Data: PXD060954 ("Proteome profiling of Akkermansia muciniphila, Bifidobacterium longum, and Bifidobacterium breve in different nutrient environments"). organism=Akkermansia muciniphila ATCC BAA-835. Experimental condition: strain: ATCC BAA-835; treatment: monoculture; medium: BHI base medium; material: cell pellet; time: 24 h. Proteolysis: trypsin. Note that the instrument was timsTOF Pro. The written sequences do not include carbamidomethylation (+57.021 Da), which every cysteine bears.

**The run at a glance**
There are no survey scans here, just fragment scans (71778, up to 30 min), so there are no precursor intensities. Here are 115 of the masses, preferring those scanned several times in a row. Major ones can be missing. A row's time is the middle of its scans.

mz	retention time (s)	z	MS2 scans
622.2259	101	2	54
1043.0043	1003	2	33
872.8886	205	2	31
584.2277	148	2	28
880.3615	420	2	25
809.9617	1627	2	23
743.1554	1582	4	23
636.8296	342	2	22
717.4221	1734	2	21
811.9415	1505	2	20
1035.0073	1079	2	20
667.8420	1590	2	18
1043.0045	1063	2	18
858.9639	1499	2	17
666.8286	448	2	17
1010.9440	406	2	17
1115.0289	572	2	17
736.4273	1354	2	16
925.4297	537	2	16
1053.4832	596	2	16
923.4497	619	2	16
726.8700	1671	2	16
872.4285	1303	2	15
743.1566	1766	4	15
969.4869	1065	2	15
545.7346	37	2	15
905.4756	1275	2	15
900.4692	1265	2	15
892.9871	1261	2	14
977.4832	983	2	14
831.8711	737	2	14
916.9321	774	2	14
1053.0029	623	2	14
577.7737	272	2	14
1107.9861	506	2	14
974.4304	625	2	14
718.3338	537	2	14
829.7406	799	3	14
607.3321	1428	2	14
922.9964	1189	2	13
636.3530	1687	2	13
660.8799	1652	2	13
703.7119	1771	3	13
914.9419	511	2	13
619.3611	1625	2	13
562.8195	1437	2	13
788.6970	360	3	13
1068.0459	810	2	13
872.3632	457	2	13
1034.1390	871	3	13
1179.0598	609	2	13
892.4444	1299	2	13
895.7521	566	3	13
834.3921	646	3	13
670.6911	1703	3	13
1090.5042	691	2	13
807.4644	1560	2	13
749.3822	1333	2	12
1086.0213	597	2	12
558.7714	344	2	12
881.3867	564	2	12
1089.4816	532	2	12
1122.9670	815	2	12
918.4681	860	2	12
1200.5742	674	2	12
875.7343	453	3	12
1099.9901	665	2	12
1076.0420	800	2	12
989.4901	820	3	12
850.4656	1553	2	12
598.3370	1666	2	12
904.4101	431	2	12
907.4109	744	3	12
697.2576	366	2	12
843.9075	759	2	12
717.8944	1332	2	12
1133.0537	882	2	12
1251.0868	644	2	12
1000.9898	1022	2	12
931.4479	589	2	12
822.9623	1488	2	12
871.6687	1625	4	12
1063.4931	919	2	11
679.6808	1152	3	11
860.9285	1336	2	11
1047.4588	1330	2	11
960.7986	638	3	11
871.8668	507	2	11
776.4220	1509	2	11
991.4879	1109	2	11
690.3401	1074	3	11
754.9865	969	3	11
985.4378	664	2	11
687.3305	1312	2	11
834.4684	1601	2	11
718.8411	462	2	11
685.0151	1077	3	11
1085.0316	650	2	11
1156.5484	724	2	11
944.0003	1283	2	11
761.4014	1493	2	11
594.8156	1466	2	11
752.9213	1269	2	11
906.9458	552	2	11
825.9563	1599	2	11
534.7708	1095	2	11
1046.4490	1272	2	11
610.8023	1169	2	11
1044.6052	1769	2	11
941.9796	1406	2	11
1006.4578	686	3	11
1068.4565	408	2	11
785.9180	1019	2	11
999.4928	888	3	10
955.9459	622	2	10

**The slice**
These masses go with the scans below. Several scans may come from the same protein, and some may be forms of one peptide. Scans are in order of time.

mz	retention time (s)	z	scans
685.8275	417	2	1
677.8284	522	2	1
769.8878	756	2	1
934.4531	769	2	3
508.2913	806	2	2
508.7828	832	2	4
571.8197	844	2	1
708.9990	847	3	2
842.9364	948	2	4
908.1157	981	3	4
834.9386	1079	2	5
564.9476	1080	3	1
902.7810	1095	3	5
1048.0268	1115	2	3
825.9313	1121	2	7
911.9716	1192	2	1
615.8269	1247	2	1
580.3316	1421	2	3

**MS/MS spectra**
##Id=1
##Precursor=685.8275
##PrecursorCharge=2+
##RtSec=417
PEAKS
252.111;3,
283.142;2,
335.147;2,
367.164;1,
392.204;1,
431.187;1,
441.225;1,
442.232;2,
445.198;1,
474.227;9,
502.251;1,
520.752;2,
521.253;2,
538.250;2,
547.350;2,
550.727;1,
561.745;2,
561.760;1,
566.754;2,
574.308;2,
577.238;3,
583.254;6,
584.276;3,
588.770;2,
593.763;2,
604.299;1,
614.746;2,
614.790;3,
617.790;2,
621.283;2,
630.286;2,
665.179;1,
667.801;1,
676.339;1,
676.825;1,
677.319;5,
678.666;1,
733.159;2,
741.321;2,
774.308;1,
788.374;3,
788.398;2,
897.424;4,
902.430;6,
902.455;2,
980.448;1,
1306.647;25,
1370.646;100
Assigned peaks: y4 = 474.227, y8 = 788.398, y9 +N = 902.430, y11^2+ +M(+15.99)H = 593.763, b5 = 583.254, b7 +AS = 741.321, b9 +GV = 897.424, parent-18^2+ = 676.825, parent-17^2+ = 677.319, parent = 1370.646
Proposed peptides:
1. IAM(+15.99)HNASGVPSDR (confidence 60%)
Source protein: Malate dehydrogenase (mdh, B2UKY5), if the peptide is right

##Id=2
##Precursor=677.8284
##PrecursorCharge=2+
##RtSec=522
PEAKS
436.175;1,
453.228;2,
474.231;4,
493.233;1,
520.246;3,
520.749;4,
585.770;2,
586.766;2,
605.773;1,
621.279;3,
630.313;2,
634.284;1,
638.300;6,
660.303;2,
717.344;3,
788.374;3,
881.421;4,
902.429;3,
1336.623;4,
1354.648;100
Assigned peaks: y4 = 474.231, y6 +GV = 630.313, y7 +S = 717.344, y8 +A = 788.374, y9 +N = 902.429, y10^2+ +H = 520.246, y11^2+ +M = 585.770, y12^2+ +A = 621.279, b4 = 453.228, b6 +NA = 638.300, b9 +SGV = 881.421
Proposed peptides:
1. IAMHNASGVPSDR (confidence 99%)
Source protein: Malate dehydrogenase (mdh, B2UKY5)

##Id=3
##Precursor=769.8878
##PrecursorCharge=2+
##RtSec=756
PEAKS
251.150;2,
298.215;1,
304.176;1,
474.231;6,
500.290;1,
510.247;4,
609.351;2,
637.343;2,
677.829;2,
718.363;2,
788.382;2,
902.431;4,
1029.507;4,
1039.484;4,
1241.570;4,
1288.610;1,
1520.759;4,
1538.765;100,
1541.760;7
Compared with scan 2, the neutral mass is about 184.12 Da heavier. Shared peaks include that scan's y4, y8 and y9. Shifted by that mass, divided by the ion's charge: scan 2's b4 to 637.343 (b6 here), y11^2+ to 677.829 (y13^2+ here).
Assigned peaks: y4 = 474.231, y8 = 788.382, y9 +N = 902.431, y10 +H = 1039.484, y12 +AM = 1241.570, y13^2+ +I = 677.829, b3 +ALI = 298.215, b5 +AM = 500.290, b6 +H = 637.343, a6 = 609.351, parent = 1538.765
Proposed peptides:
1. ALIAMHNASGVPSDR (confidence 90%)
Source protein: Malate dehydrogenase (mdh, B2UKY5)

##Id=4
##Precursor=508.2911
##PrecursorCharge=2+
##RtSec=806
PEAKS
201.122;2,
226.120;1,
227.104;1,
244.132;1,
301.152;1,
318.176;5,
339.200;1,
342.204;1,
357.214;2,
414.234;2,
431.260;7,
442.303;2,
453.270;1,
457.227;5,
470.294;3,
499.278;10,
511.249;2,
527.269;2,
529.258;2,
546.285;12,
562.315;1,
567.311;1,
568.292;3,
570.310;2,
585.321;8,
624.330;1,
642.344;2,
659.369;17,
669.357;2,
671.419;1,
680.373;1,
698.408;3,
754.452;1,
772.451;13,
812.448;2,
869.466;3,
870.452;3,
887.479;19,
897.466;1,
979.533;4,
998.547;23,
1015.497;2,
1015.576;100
Assigned peaks: y3 +NGK = 318.176, y4 +I = 431.260, y5 +D = 546.285, y6 +L = 659.369, y7 +L = 772.451, y8 +D = 887.479, b2 +KD = 244.132, b3 +L = 357.214, b4 +L = 470.294, b5 +D = 585.321, b6 +I = 698.408, b7 +N = 812.448, b8 +G = 869.466, y3-17 = 301.152, y4-17 = 414.234, y5-17 = 529.258, y6-17 = 642.344, y7-18 = 754.452, y8-17 = 870.452, b2-18 = 226.120, b2-17 = 227.104, b3-18 = 339.200, b4-17 = 453.270, b5-18 = 567.311, b5-17 = 568.292, a4 = 442.303, parent = 1015.576, int DLLD = 457.227
Proposed peptides:
1. KDLLDINGK (confidence 99%)
Source protein: Malate dehydrogenase (mdh, B2UKY5)

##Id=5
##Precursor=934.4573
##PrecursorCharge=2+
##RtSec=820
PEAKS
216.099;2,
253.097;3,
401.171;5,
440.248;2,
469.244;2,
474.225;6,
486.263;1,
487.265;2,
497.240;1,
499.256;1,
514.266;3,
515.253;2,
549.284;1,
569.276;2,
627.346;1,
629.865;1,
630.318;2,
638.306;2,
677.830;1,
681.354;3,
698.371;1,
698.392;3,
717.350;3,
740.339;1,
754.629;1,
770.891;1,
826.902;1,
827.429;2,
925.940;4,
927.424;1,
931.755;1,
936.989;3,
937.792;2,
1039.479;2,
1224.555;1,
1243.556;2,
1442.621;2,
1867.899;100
Compared with scan 3, the neutral mass is about 329.14 Da heavier. Shared peaks include scan 3's y4, y10 and y13^2+. Shifted by that mass: scan 3's b3 to 627.346 (b6 here).
Assigned peaks: y4 = 474.225, y6 +GV = 630.318, y7 +S = 717.350, y10 +HNA = 1039.479, y13^2+ +IAM = 677.830, y16^2+ +NAL = 826.902, b2 +NT = 216.099, b4 +NA = 401.171, b5 +L = 514.266, b6 +I = 627.346, b7 +A = 698.392, y12-17 = 1224.555, b5-17 = 497.240, b7-17 = 681.354, a5 = 486.263, parent-17^2+ = 925.940, parent = 1867.899
Proposed peptides:
1. NTNALIAMHNASGVPSDR (confidence 99%)
Source protein: Malate dehydrogenase (mdh, B2UKY5)

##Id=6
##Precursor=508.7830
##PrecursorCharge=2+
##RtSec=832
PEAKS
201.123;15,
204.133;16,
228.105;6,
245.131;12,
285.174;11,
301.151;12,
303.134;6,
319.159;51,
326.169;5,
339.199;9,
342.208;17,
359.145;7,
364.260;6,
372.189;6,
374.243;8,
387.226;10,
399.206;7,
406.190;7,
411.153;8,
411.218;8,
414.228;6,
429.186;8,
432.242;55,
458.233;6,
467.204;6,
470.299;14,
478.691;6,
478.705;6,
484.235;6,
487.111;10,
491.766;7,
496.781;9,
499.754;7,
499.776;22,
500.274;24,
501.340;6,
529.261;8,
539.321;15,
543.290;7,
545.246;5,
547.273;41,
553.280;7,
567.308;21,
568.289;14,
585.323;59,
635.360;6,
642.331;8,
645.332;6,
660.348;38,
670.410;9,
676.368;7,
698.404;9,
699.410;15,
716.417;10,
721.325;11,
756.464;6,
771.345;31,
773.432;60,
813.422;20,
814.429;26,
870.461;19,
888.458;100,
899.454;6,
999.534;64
Against scan 4, this peptide measures about 0.98 Da heavier. Shared peaks include scan 4's b4, b5 and b6. Shifted by that mass: scan 4's b7 to 813.422, b8 to 870.461, y3 to 319.159, y4 to 432.242, y5 to 547.273.
Assigned peaks: y2 +GK = 204.133, y3 +N(+0.98) = 319.159, y4 +I = 432.242, y5 +D = 547.273, y6 +L = 660.348, y7 +L = 773.432, y7^2+ = 387.226, y8 +D = 888.458, b4 = 470.299, b5 +D = 585.323, b6 +I = 698.404, b7 +N(+0.98) = 813.422, b8 +G = 870.461, y3-18 = 301.151, y5-18 = 529.261, y6-18 = 642.331, b3-18 = 339.199, b5-18 = 567.308, b5-17 = 568.289, a6 = 670.410, parent-18^2+ = 499.776, parent-17^2+ = 500.274
Proposed peptides:
1. KDLLDIN(+0.98)GK (confidence 99%)
Source protein: Malate dehydrogenase (mdh, B2UKY5)

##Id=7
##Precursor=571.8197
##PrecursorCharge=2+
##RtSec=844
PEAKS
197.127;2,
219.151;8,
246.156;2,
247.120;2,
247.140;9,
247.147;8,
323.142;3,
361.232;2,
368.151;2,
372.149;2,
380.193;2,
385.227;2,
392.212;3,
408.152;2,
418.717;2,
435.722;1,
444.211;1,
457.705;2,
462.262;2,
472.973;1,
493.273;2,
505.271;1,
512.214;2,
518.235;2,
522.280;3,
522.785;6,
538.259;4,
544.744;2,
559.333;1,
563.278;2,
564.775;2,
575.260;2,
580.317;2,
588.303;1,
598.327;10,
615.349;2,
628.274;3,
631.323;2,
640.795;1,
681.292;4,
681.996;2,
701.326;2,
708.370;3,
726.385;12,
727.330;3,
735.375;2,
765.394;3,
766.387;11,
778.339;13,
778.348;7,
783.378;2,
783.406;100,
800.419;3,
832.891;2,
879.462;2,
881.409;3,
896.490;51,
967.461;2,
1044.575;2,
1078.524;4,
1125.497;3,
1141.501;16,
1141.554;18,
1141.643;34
Assigned peaks: y2 +AR = 246.156, y6 = 598.327, y7 +Q = 726.385, y8 +G = 783.406, y8^2+ = 392.212, y9 +I = 896.490, y10^2+ +F = 522.280, b2 +VF = 247.147, b8-18 = 766.387, b9-18 = 879.462, a2 = 219.151
Proposed peptides:
1. VFIGQGQ(-17.03)AIAR (confidence 55%)
2. VFIGQ(-17.03)GQAIAR (confidence 10%)
Source protein: Malate dehydrogenase (mdh, B2UKY5), if the peptide is right

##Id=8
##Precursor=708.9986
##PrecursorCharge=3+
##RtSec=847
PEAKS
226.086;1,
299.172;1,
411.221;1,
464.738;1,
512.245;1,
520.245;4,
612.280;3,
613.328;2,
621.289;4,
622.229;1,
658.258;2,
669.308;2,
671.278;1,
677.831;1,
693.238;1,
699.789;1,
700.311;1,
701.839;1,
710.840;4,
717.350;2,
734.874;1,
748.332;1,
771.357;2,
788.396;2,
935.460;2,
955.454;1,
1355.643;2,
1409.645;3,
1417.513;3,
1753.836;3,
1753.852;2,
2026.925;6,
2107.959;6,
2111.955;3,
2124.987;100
Against scan 5, the neutral mass is about 257.07 Da heavier. Shared peaks include that scan's y7 and y13^2+. Shifted by that mass: scan 5's b4 to 658.258 (b6 here), b5 to 771.357 (b7 here), b7 to 955.454 (b9 here).
Assigned peaks: y7 = 717.350, y8 +A = 788.396, y10^2+ +HN = 520.245, y12^2+ +AM = 621.289, y13^2+ +I = 677.831, y17 = 1753.852, b6 = 658.258, b7 +L = 771.357, b9 +IA = 955.454, b11^2+ +MH = 612.280, b12^2+ +N = 669.308, b14^2+ +AS = 748.332, parent = 2124.987
Proposed peptides:
1. PCNTNALIAMHNASGVPSDR (confidence 99%)
Source protein: Malate dehydrogenase (mdh, B2UKY5)

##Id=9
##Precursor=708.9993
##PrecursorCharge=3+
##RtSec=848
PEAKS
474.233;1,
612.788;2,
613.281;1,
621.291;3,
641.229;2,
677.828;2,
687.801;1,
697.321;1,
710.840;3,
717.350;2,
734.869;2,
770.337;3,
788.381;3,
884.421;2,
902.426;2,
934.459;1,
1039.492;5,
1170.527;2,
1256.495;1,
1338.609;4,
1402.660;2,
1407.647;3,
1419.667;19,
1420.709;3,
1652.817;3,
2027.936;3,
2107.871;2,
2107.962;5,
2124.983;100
The same precursor as scan 8 and at about the same time. Shared peaks include that scan's y7, y8, y12^2+ and y13^2+.
Assigned peaks: y4 = 474.233, y7 +SGV = 717.350, y8 +A = 788.381, y9 +N = 902.426, y10 +H = 1039.492, y11 +M = 1170.527, y12^2+ +A = 621.291, y13^2+ +I = 677.828, y16 +NAL = 1652.817, y18^2+ +NT = 934.459, y19 +C = 2027.936, b8 = 884.421, b6-17 = 641.229, parent = 2124.983
Proposed peptides:
1. PCNTNALIAMHNASGVPSDR (confidence 99%)
Source protein: Malate dehydrogenase (mdh, B2UKY5)

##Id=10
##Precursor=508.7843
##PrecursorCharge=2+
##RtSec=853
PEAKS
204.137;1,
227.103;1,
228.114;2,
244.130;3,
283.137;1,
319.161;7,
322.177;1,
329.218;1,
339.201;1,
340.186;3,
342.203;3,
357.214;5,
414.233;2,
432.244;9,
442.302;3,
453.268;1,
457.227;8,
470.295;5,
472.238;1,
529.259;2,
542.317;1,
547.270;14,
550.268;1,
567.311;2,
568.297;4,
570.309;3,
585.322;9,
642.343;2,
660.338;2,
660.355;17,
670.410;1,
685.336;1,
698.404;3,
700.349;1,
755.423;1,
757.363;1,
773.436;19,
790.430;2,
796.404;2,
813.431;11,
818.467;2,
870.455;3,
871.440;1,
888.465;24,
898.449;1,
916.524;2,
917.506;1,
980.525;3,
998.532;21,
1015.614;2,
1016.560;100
The same precursor as scan 6 and at about the same time. Recurring here: that scan's b8, y2, y3, y4, y5, y6, y7 and y8.
Assigned peaks: y2 +GK = 204.137, y3 +N(+0.98) = 319.161, y4 +I = 432.244, y5 +D = 547.270, y6 +L = 660.355, y7 +L = 773.436, y8 +D = 888.465, b2 +KD = 244.130, b3 +L = 357.214, b4 +L = 470.295, b5 +D = 585.322, b6 +I = 698.404, b7 +N(+0.98) = 813.431, b8 +G = 870.455, y4-18 = 414.233, y5-18 = 529.259, y6-18 = 642.343, y7-18 = 755.423, y8-17 = 871.440, b2-17 = 227.103, b3-18 = 339.201, b3-17 = 340.186, b4-17 = 453.268, b5-18 = 567.311, b5-17 = 568.297, b7-17 = 796.404, a3 = 329.218, a4 = 442.302, a6 = 670.410, parent = 1016.560, int DLL = 342.203, int DLLD = 457.227
Proposed peptides:
1. KDLLDIN(+0.98)GK (confidence 99%)
Source protein: Malate dehydrogenase (mdh, B2UKY5)

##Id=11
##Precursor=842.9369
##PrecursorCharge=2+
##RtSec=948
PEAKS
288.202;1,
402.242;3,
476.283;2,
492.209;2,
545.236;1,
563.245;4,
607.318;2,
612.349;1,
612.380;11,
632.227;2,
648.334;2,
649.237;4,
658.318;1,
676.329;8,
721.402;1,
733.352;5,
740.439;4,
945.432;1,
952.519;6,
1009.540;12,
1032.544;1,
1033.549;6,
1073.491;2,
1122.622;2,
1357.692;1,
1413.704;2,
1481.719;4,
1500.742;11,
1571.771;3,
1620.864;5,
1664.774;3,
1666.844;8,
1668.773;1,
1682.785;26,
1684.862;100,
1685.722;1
Assigned peaks: y2 +LR = 288.202, y3 +N = 402.242, y5 +PI = 612.380, y6 +Q = 740.439, y8 +PD = 952.519, y9 +G = 1009.540, y10 +L = 1122.622, y13 +GSM(+15.99) = 1413.704, y14 +S = 1500.742, y15 +A = 1571.771, b6 = 563.245, b7 +L = 676.329, b8 +G = 733.352, b10 +PD = 945.432, b11 +Q = 1073.491, b6-18 = 545.236, b7-18 = 658.318, a7 = 648.334, parent = 1684.862
Proposed peptides:
1. IASGSM(+15.99)LGPDQPINLR (confidence 99%)
Source protein: Malate dehydrogenase (mdh, B2UKY5)

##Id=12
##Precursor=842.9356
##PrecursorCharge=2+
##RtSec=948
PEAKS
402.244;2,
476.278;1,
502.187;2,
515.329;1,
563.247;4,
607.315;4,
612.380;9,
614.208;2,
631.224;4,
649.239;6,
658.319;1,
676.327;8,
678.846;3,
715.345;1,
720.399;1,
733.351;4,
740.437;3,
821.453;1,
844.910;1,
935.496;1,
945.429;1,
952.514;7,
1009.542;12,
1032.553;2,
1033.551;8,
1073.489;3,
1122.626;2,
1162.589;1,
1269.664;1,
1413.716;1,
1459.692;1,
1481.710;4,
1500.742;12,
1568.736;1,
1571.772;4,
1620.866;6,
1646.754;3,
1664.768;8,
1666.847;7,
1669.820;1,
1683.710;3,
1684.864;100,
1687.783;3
Same precursor as scan 11 and at about the same time. Shared peaks include scan 11's y5, y6, y8, y9, y10, y13, y14 and y15.
Assigned peaks: y3 +NLR = 402.244, y4 +I = 515.329, y5 +P = 612.380, y6 +Q = 740.437, y8 +PD = 952.514, y9 +G = 1009.542, y10 +L = 1122.626, y11 +M(+15.99) = 1269.664, y12^2+ +S = 678.846, y13 +G = 1413.716, y14 +S = 1500.742, y15 +A = 1571.772, b6 = 563.247, b7 +L = 676.327, b8 +G = 733.351, b10 +PD = 945.429, b11 +Q = 1073.489, y8-17 = 935.496, b7-18 = 658.319, b8-18 = 715.345, parent = 1684.864
Proposed peptides:
1. IASGSM(+15.99)LGPDQPINLR (confidence 99%)
Source protein: Malate dehydrogenase (mdh, B2UKY5)

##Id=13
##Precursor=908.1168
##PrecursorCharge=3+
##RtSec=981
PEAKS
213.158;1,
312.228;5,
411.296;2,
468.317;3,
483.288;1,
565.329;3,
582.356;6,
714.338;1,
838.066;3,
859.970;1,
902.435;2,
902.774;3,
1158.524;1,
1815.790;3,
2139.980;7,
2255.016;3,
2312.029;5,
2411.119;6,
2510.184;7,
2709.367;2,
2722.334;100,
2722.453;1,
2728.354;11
Assigned peaks: y9 = 902.435, y21 = 2255.016, y22 +G = 2312.029, y23 +V = 2411.119, y24 +V = 2510.184, b2 +VL = 213.158, b3 +V = 312.228, b4 +V = 411.296, b5 +G = 468.317, b6 +N = 582.356, b6-17 = 565.329, parent = 2722.334
Proposed peptides:
1. VLVVGNPCNTNALIAM(+15.99)HNASGVPSDR (confidence 60%)
Source protein: Malate dehydrogenase (mdh, B2UKY5), if the peptide is right

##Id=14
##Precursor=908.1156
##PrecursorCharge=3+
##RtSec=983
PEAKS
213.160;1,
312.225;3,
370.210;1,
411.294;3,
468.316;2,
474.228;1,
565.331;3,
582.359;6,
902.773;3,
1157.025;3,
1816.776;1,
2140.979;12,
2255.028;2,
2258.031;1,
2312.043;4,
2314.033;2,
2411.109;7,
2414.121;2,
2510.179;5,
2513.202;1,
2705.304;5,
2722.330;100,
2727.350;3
Assigned peaks: y4 = 474.228, y20 = 2140.979, y21 +N = 2255.028, y22 +G = 2312.043, y23 +V = 2411.109, y24 +V = 2510.179, b2 +VL = 213.160, b3 +V = 312.225, b4 +V = 411.294, b5 +G = 468.316, b6 +N = 582.359, b6-17 = 565.331, parent = 2722.330, int VVGN = 370.210
Proposed peptides:
1. VLVVGNPCNTNALIAM(+15.99)HNASGVPSDR (confidence 60%)
Source protein: Malate dehydrogenase (mdh, B2UKY5), if the peptide is right

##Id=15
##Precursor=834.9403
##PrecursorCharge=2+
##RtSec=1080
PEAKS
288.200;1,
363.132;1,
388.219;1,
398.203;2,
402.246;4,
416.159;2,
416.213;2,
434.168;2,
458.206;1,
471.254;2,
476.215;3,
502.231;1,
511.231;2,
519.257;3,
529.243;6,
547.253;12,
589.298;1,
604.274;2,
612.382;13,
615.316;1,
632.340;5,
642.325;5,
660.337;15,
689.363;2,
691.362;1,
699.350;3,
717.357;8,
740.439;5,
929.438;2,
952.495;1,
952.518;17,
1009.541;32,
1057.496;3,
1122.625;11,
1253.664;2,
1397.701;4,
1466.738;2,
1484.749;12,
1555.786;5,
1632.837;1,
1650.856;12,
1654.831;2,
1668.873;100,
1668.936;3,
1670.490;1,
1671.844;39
Relative to scan 12, this peptide measures about 15.99 Da lighter. Recurring here: scan 12's y3, y5, y6, y8, y9 and y10. Shifted by that mass: scan 12's b6 to 547.253, b7 to 660.337, b8 to 717.357, b10 to 929.438, b11 to 1057.496.
Assigned peaks: y2 +LR = 288.200, y3 +N = 402.246, y5 +PI = 612.382, y6 +Q = 740.439, y8 +PD = 952.518, y9 +G = 1009.541, y10 +L = 1122.625, y11 +M = 1253.664, y14 +SGS = 1484.749, y15 +A = 1555.786, b5 = 416.213, b6 +M = 547.253, b7 +L = 660.337, b8 +G = 717.357, b10 +PD = 929.438, b11 +Q = 1057.496, y14-18 = 1466.738, b5-18 = 398.203, b6-18 = 529.243, b7-18 = 642.325, b8-18 = 699.350, a5 = 388.219, a6 = 519.257, a7 = 632.340, a8 = 689.363, parent = 1668.873, int SGSM = 363.132
Proposed peptides:
1. IASGSMLGPDQPINLR (confidence 99%)
Source protein: Malate dehydrogenase (mdh, B2UKY5)

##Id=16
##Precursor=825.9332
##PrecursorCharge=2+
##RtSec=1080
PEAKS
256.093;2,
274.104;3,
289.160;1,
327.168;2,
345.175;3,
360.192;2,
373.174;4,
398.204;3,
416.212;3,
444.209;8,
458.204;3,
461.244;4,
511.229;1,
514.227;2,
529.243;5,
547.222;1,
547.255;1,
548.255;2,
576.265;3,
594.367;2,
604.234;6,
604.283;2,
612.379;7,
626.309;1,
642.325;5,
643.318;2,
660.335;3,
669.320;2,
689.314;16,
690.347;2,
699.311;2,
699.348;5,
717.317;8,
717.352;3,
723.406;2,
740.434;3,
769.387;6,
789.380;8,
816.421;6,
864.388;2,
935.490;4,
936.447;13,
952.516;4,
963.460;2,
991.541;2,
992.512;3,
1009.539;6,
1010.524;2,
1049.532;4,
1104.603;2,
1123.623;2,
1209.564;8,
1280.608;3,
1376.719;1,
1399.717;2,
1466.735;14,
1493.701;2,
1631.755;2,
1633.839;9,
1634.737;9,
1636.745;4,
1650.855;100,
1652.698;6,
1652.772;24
Assigned peaks: no assignments
Proposed peptides: unknown

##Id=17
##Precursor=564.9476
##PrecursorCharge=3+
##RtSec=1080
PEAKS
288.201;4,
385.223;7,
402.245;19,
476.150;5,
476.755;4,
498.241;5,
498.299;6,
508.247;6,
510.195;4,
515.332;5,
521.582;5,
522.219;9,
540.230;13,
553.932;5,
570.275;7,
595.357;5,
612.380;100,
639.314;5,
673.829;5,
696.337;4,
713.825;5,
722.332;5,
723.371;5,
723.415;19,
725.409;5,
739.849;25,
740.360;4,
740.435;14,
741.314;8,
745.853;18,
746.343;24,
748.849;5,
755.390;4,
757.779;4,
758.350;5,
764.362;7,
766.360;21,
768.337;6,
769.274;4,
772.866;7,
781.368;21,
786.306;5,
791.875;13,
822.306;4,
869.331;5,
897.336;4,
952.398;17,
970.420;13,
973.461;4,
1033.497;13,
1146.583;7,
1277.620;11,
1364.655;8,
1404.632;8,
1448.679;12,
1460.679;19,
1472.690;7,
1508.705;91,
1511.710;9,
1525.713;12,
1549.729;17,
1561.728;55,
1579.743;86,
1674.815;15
Assigned peaks: no assignments
Proposed peptides: no reliable match

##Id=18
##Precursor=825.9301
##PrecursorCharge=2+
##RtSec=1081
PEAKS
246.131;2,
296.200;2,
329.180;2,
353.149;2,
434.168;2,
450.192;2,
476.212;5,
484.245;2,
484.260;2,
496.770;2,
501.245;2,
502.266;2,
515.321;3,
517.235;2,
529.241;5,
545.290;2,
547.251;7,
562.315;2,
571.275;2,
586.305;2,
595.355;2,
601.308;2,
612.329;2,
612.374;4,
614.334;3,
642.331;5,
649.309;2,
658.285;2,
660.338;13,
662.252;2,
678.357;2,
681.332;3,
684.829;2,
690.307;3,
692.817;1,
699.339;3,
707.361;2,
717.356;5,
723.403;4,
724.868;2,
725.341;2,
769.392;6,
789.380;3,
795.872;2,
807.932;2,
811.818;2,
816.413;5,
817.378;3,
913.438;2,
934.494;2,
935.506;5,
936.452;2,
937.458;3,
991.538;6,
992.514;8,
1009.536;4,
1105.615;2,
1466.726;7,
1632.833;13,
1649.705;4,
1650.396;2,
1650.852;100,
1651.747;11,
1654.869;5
Relative to scan 15, this peptide measures about 18.02 Da lighter. Shared peaks include that scan's b6, b7, b8 and y5. Shifted by that mass: that scan's y8 to 934.494, y9 to 991.538, y14 to 1466.726.
Assigned peaks: y4 = 515.321, y5 +P = 612.374, y8 +PD(-18.01)Q = 934.494, y9 +G = 991.538, y14 = 1466.726, y15^2+ +A = 769.392, b4 = 329.180, b6 +SM = 547.251, b7 +L = 660.338, b8 +G = 717.356, y5-17 = 595.355, y6-17 = 723.403, y14-18^2+ = 724.868, b6-18 = 529.241, b7-18 = 642.331, b8-18 = 699.339, parent = 1650.852
Proposed peptides:
1. IASGSMLGPD(-18.01)QPINLR (confidence 80%)
2. IASGS(-18.01)MLGPDQPINLR (confidence 5%)
Source protein: Malate dehydrogenase (mdh, B2UKY5)

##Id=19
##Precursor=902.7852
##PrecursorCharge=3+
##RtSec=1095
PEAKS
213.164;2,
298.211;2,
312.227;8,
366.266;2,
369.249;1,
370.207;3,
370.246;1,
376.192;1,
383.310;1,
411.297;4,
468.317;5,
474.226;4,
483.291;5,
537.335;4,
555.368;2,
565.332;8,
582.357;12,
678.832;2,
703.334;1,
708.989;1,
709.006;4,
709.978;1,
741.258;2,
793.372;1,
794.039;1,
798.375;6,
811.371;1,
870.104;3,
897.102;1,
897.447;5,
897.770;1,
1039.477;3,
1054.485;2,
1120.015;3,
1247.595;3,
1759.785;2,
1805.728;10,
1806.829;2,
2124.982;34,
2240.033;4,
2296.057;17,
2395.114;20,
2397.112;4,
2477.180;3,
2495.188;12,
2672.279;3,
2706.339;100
Assigned peaks: y4 = 474.226, y10 = 1039.477, y20 = 2124.982, y21^2+ +N = 1120.015, y22 +G = 2296.057, y23 +V = 2395.114, y24^2+ +V = 1247.595, b3 +VLV = 312.227, b4 +V = 411.297, b5 +G = 468.317, b6 +N = 582.357, y20-17^2+ = 1054.485, y24-17 = 2477.180, b6-17 = 565.332, parent-17^3+ = 897.102, parent = 2706.339, int ALI = 298.211, int LVVG = 369.249, int VVGN = 370.207
Proposed peptides:
1. VLVVGNPCNTNALIAMHNASGVPSDR (confidence 90%)
Source protein: Malate dehydrogenase (mdh, B2UKY5)

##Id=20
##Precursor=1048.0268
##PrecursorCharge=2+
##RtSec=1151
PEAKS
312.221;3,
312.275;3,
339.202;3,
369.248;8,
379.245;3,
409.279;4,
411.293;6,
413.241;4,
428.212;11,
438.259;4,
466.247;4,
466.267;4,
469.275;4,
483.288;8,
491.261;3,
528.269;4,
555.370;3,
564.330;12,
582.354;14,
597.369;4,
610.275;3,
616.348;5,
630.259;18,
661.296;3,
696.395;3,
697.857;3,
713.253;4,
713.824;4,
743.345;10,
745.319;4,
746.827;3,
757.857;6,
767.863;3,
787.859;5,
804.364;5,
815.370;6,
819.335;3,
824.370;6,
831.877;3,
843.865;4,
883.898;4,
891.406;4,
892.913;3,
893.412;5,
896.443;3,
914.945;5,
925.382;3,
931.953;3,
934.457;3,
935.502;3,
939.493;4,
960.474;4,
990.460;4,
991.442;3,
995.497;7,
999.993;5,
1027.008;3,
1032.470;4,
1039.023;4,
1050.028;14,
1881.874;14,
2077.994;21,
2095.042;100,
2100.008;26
Against scan 19, this peptide measures about 611.29 Da lighter. Shared peaks include that scan's b3, b4 and b6.
Assigned peaks: y6 = 630.259, y7 +I = 743.345, b3 +VLV = 312.221, b4 +V = 411.293, b6 +GN = 582.354, b19^2+ = 995.497, y17-17^2+ = 883.898, parent-18^2+ = 1039.023
Proposed peptides:
1. VLVVGNPCNTNALIAMHNAS (confidence 85%)
Source protein: Malate dehydrogenase (mdh, B2UKY5)

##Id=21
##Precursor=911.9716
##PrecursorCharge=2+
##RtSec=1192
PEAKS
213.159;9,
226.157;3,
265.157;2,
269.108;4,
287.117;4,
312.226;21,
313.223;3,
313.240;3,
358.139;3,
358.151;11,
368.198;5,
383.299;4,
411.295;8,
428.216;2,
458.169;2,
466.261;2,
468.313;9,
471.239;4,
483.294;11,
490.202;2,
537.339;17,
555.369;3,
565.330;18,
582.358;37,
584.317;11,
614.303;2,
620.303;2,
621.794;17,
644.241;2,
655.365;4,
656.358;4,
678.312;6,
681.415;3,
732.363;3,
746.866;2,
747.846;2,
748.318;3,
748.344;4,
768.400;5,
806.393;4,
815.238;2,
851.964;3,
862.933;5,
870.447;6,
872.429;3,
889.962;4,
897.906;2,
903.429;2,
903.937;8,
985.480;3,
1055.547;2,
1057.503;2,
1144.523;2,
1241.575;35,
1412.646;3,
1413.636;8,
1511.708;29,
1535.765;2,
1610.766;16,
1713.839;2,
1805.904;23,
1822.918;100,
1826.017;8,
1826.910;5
Against scan 20, this peptide measures about 272.11 Da lighter. Shared peaks include that scan's b3, b4 and b6. Moved by the same mass: that scan's y6 to 358.151 (y3 here), y7 to 471.239 (y4 here).
Assigned peaks: y2 +MH = 287.117, y3 +A = 358.151, y4 +I = 471.239, y5 +L = 584.317, y6 +A = 655.365, y8 +TN = 870.447, y10 +CN = 1144.523, y11 +P = 1241.575, y12^2+ +N = 678.312, y13 +G = 1412.646, y14 +V = 1511.708, y15 +V = 1610.766, b2 +VL = 213.159, b3 +V = 312.226, b4 +V = 411.295, b5 +G = 468.313, b6 +N = 582.358, y2-18 = 269.108, y14-17^2+ = 747.846, b6-17 = 565.330, a4 = 383.299, parent = 1822.918
Proposed peptides:
1. VLVVGNPCNTNALIAMH (confidence 99%)
Source protein: Malate dehydrogenase (mdh, B2UKY5)

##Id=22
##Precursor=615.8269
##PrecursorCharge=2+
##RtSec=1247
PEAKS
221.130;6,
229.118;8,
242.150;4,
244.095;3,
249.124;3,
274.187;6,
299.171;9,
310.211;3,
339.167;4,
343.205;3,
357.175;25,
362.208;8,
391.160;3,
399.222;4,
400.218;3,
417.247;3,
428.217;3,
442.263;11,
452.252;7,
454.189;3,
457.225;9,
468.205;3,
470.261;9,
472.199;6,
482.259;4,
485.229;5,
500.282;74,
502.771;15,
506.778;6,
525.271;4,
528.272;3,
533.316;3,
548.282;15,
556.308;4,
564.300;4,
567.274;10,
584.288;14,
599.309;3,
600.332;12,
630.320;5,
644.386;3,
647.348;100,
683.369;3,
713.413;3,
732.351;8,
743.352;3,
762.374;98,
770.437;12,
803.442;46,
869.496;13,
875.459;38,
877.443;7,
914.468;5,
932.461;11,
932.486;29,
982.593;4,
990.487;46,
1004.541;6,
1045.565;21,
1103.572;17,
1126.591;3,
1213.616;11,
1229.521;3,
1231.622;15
Assigned peaks: y3 +ELR = 417.247, y4 +M = 548.282, y5 +V = 647.348, y7 +GV = 803.442, y8 +E = 932.486, y9 +L = 1045.565, b3 +NAL = 299.171, b4 +E = 428.217, b5 +G = 485.229, b7 +VV = 683.369, y3-17 = 400.218, y5-17 = 630.320, y8-18 = 914.468, b5-17 = 468.205, b6-17 = 567.274, int LEGV = 399.222
Proposed peptides:
1. NALEGVVMELR (confidence 99%)
Source protein: Malate dehydrogenase (mdh, B2UKY5)

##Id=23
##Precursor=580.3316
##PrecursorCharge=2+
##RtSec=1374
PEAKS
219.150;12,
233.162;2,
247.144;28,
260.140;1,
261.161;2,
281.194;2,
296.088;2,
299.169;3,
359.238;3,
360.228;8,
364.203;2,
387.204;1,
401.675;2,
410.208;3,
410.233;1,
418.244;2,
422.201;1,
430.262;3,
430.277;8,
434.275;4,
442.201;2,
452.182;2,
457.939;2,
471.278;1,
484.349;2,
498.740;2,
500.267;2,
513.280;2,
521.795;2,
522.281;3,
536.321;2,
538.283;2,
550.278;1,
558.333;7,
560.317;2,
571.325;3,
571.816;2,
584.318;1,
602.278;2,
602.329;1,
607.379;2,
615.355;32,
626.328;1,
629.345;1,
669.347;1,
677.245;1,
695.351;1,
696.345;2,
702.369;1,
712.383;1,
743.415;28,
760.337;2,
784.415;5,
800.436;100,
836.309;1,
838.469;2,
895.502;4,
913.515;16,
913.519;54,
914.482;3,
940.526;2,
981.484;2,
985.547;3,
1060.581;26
Assigned peaks: y3 +IAR = 359.238, y4 +A = 430.277, y5 +Q = 558.333, y6 +G = 615.355, y7 +Q = 743.415, y8 +G = 800.436, y9 +I = 913.519, y10 +F = 1060.581, b2 +VF = 247.144, b3 +I = 360.228, b6 +GQG = 602.329, b10 = 985.547, y10-17^2+ = 522.281, b6-18 = 584.318, b7-18 = 712.383, a2 = 219.150, parent-18^2+ = 571.325, parent-17^2+ = 571.816, int FI-28 = 233.162, int FI = 261.161, int IGQ = 299.169
Proposed peptides:
1. VFIGQGQAIAR (confidence 99%)
Source protein: Malate dehydrogenase (mdh, B2UKY5)

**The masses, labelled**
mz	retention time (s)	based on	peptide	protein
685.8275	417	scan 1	IAM(+15.99)HNASGVPSDR (uncertain)	mdh, if the peptide is right
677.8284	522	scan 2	IAMHNASGVPSDR	mdh
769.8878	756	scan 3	ALIAMHNASGVPSDR	mdh
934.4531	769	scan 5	NTNALIAMHNASGVPSDR	mdh
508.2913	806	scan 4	KDLLDINGK	mdh
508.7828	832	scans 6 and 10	KDLLDIN(+0.98)GK	mdh
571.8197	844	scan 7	VFIGQGQ(-17.03)AIAR (uncertain)	mdh, if the peptide is right
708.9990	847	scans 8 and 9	PCNTNALIAMHNASGVPSDR	mdh
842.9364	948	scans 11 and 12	IASGSM(+15.99)LGPDQPINLR	mdh
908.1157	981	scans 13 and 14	VLVVGNPCNTNALIAM(+15.99)HNASGVPSDR (uncertain)	mdh, if the peptide is right
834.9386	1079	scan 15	IASGSMLGPDQPINLR	mdh
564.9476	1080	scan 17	unassigned	-
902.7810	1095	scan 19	VLVVGNPCNTNALIAMHNASGVPSDR	mdh
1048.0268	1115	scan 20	VLVVGNPCNTNALIAMHNAS	mdh
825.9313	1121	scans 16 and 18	IASGSMLGPD(-18.01)QPINLR (site uncertain)	mdh
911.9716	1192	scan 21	VLVVGNPCNTNALIAMH	mdh
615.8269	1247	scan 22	NALEGVVMELR	mdh
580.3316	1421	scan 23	VFIGQGQAIAR	mdh

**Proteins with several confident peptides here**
- Scans 2, 3, 4, 5, 6, 8, 9, 10, 11, 12, 15, 18, 19, 20, 21, 22 and 23: 11 peptides of Malate dehydrogenase (mdh, B2UKY5). These scans cover residues 24-39, 48-58, 99-118 and 126-151 of its 329 residues. Scans 1, 7, 13 and 14 may belong here too.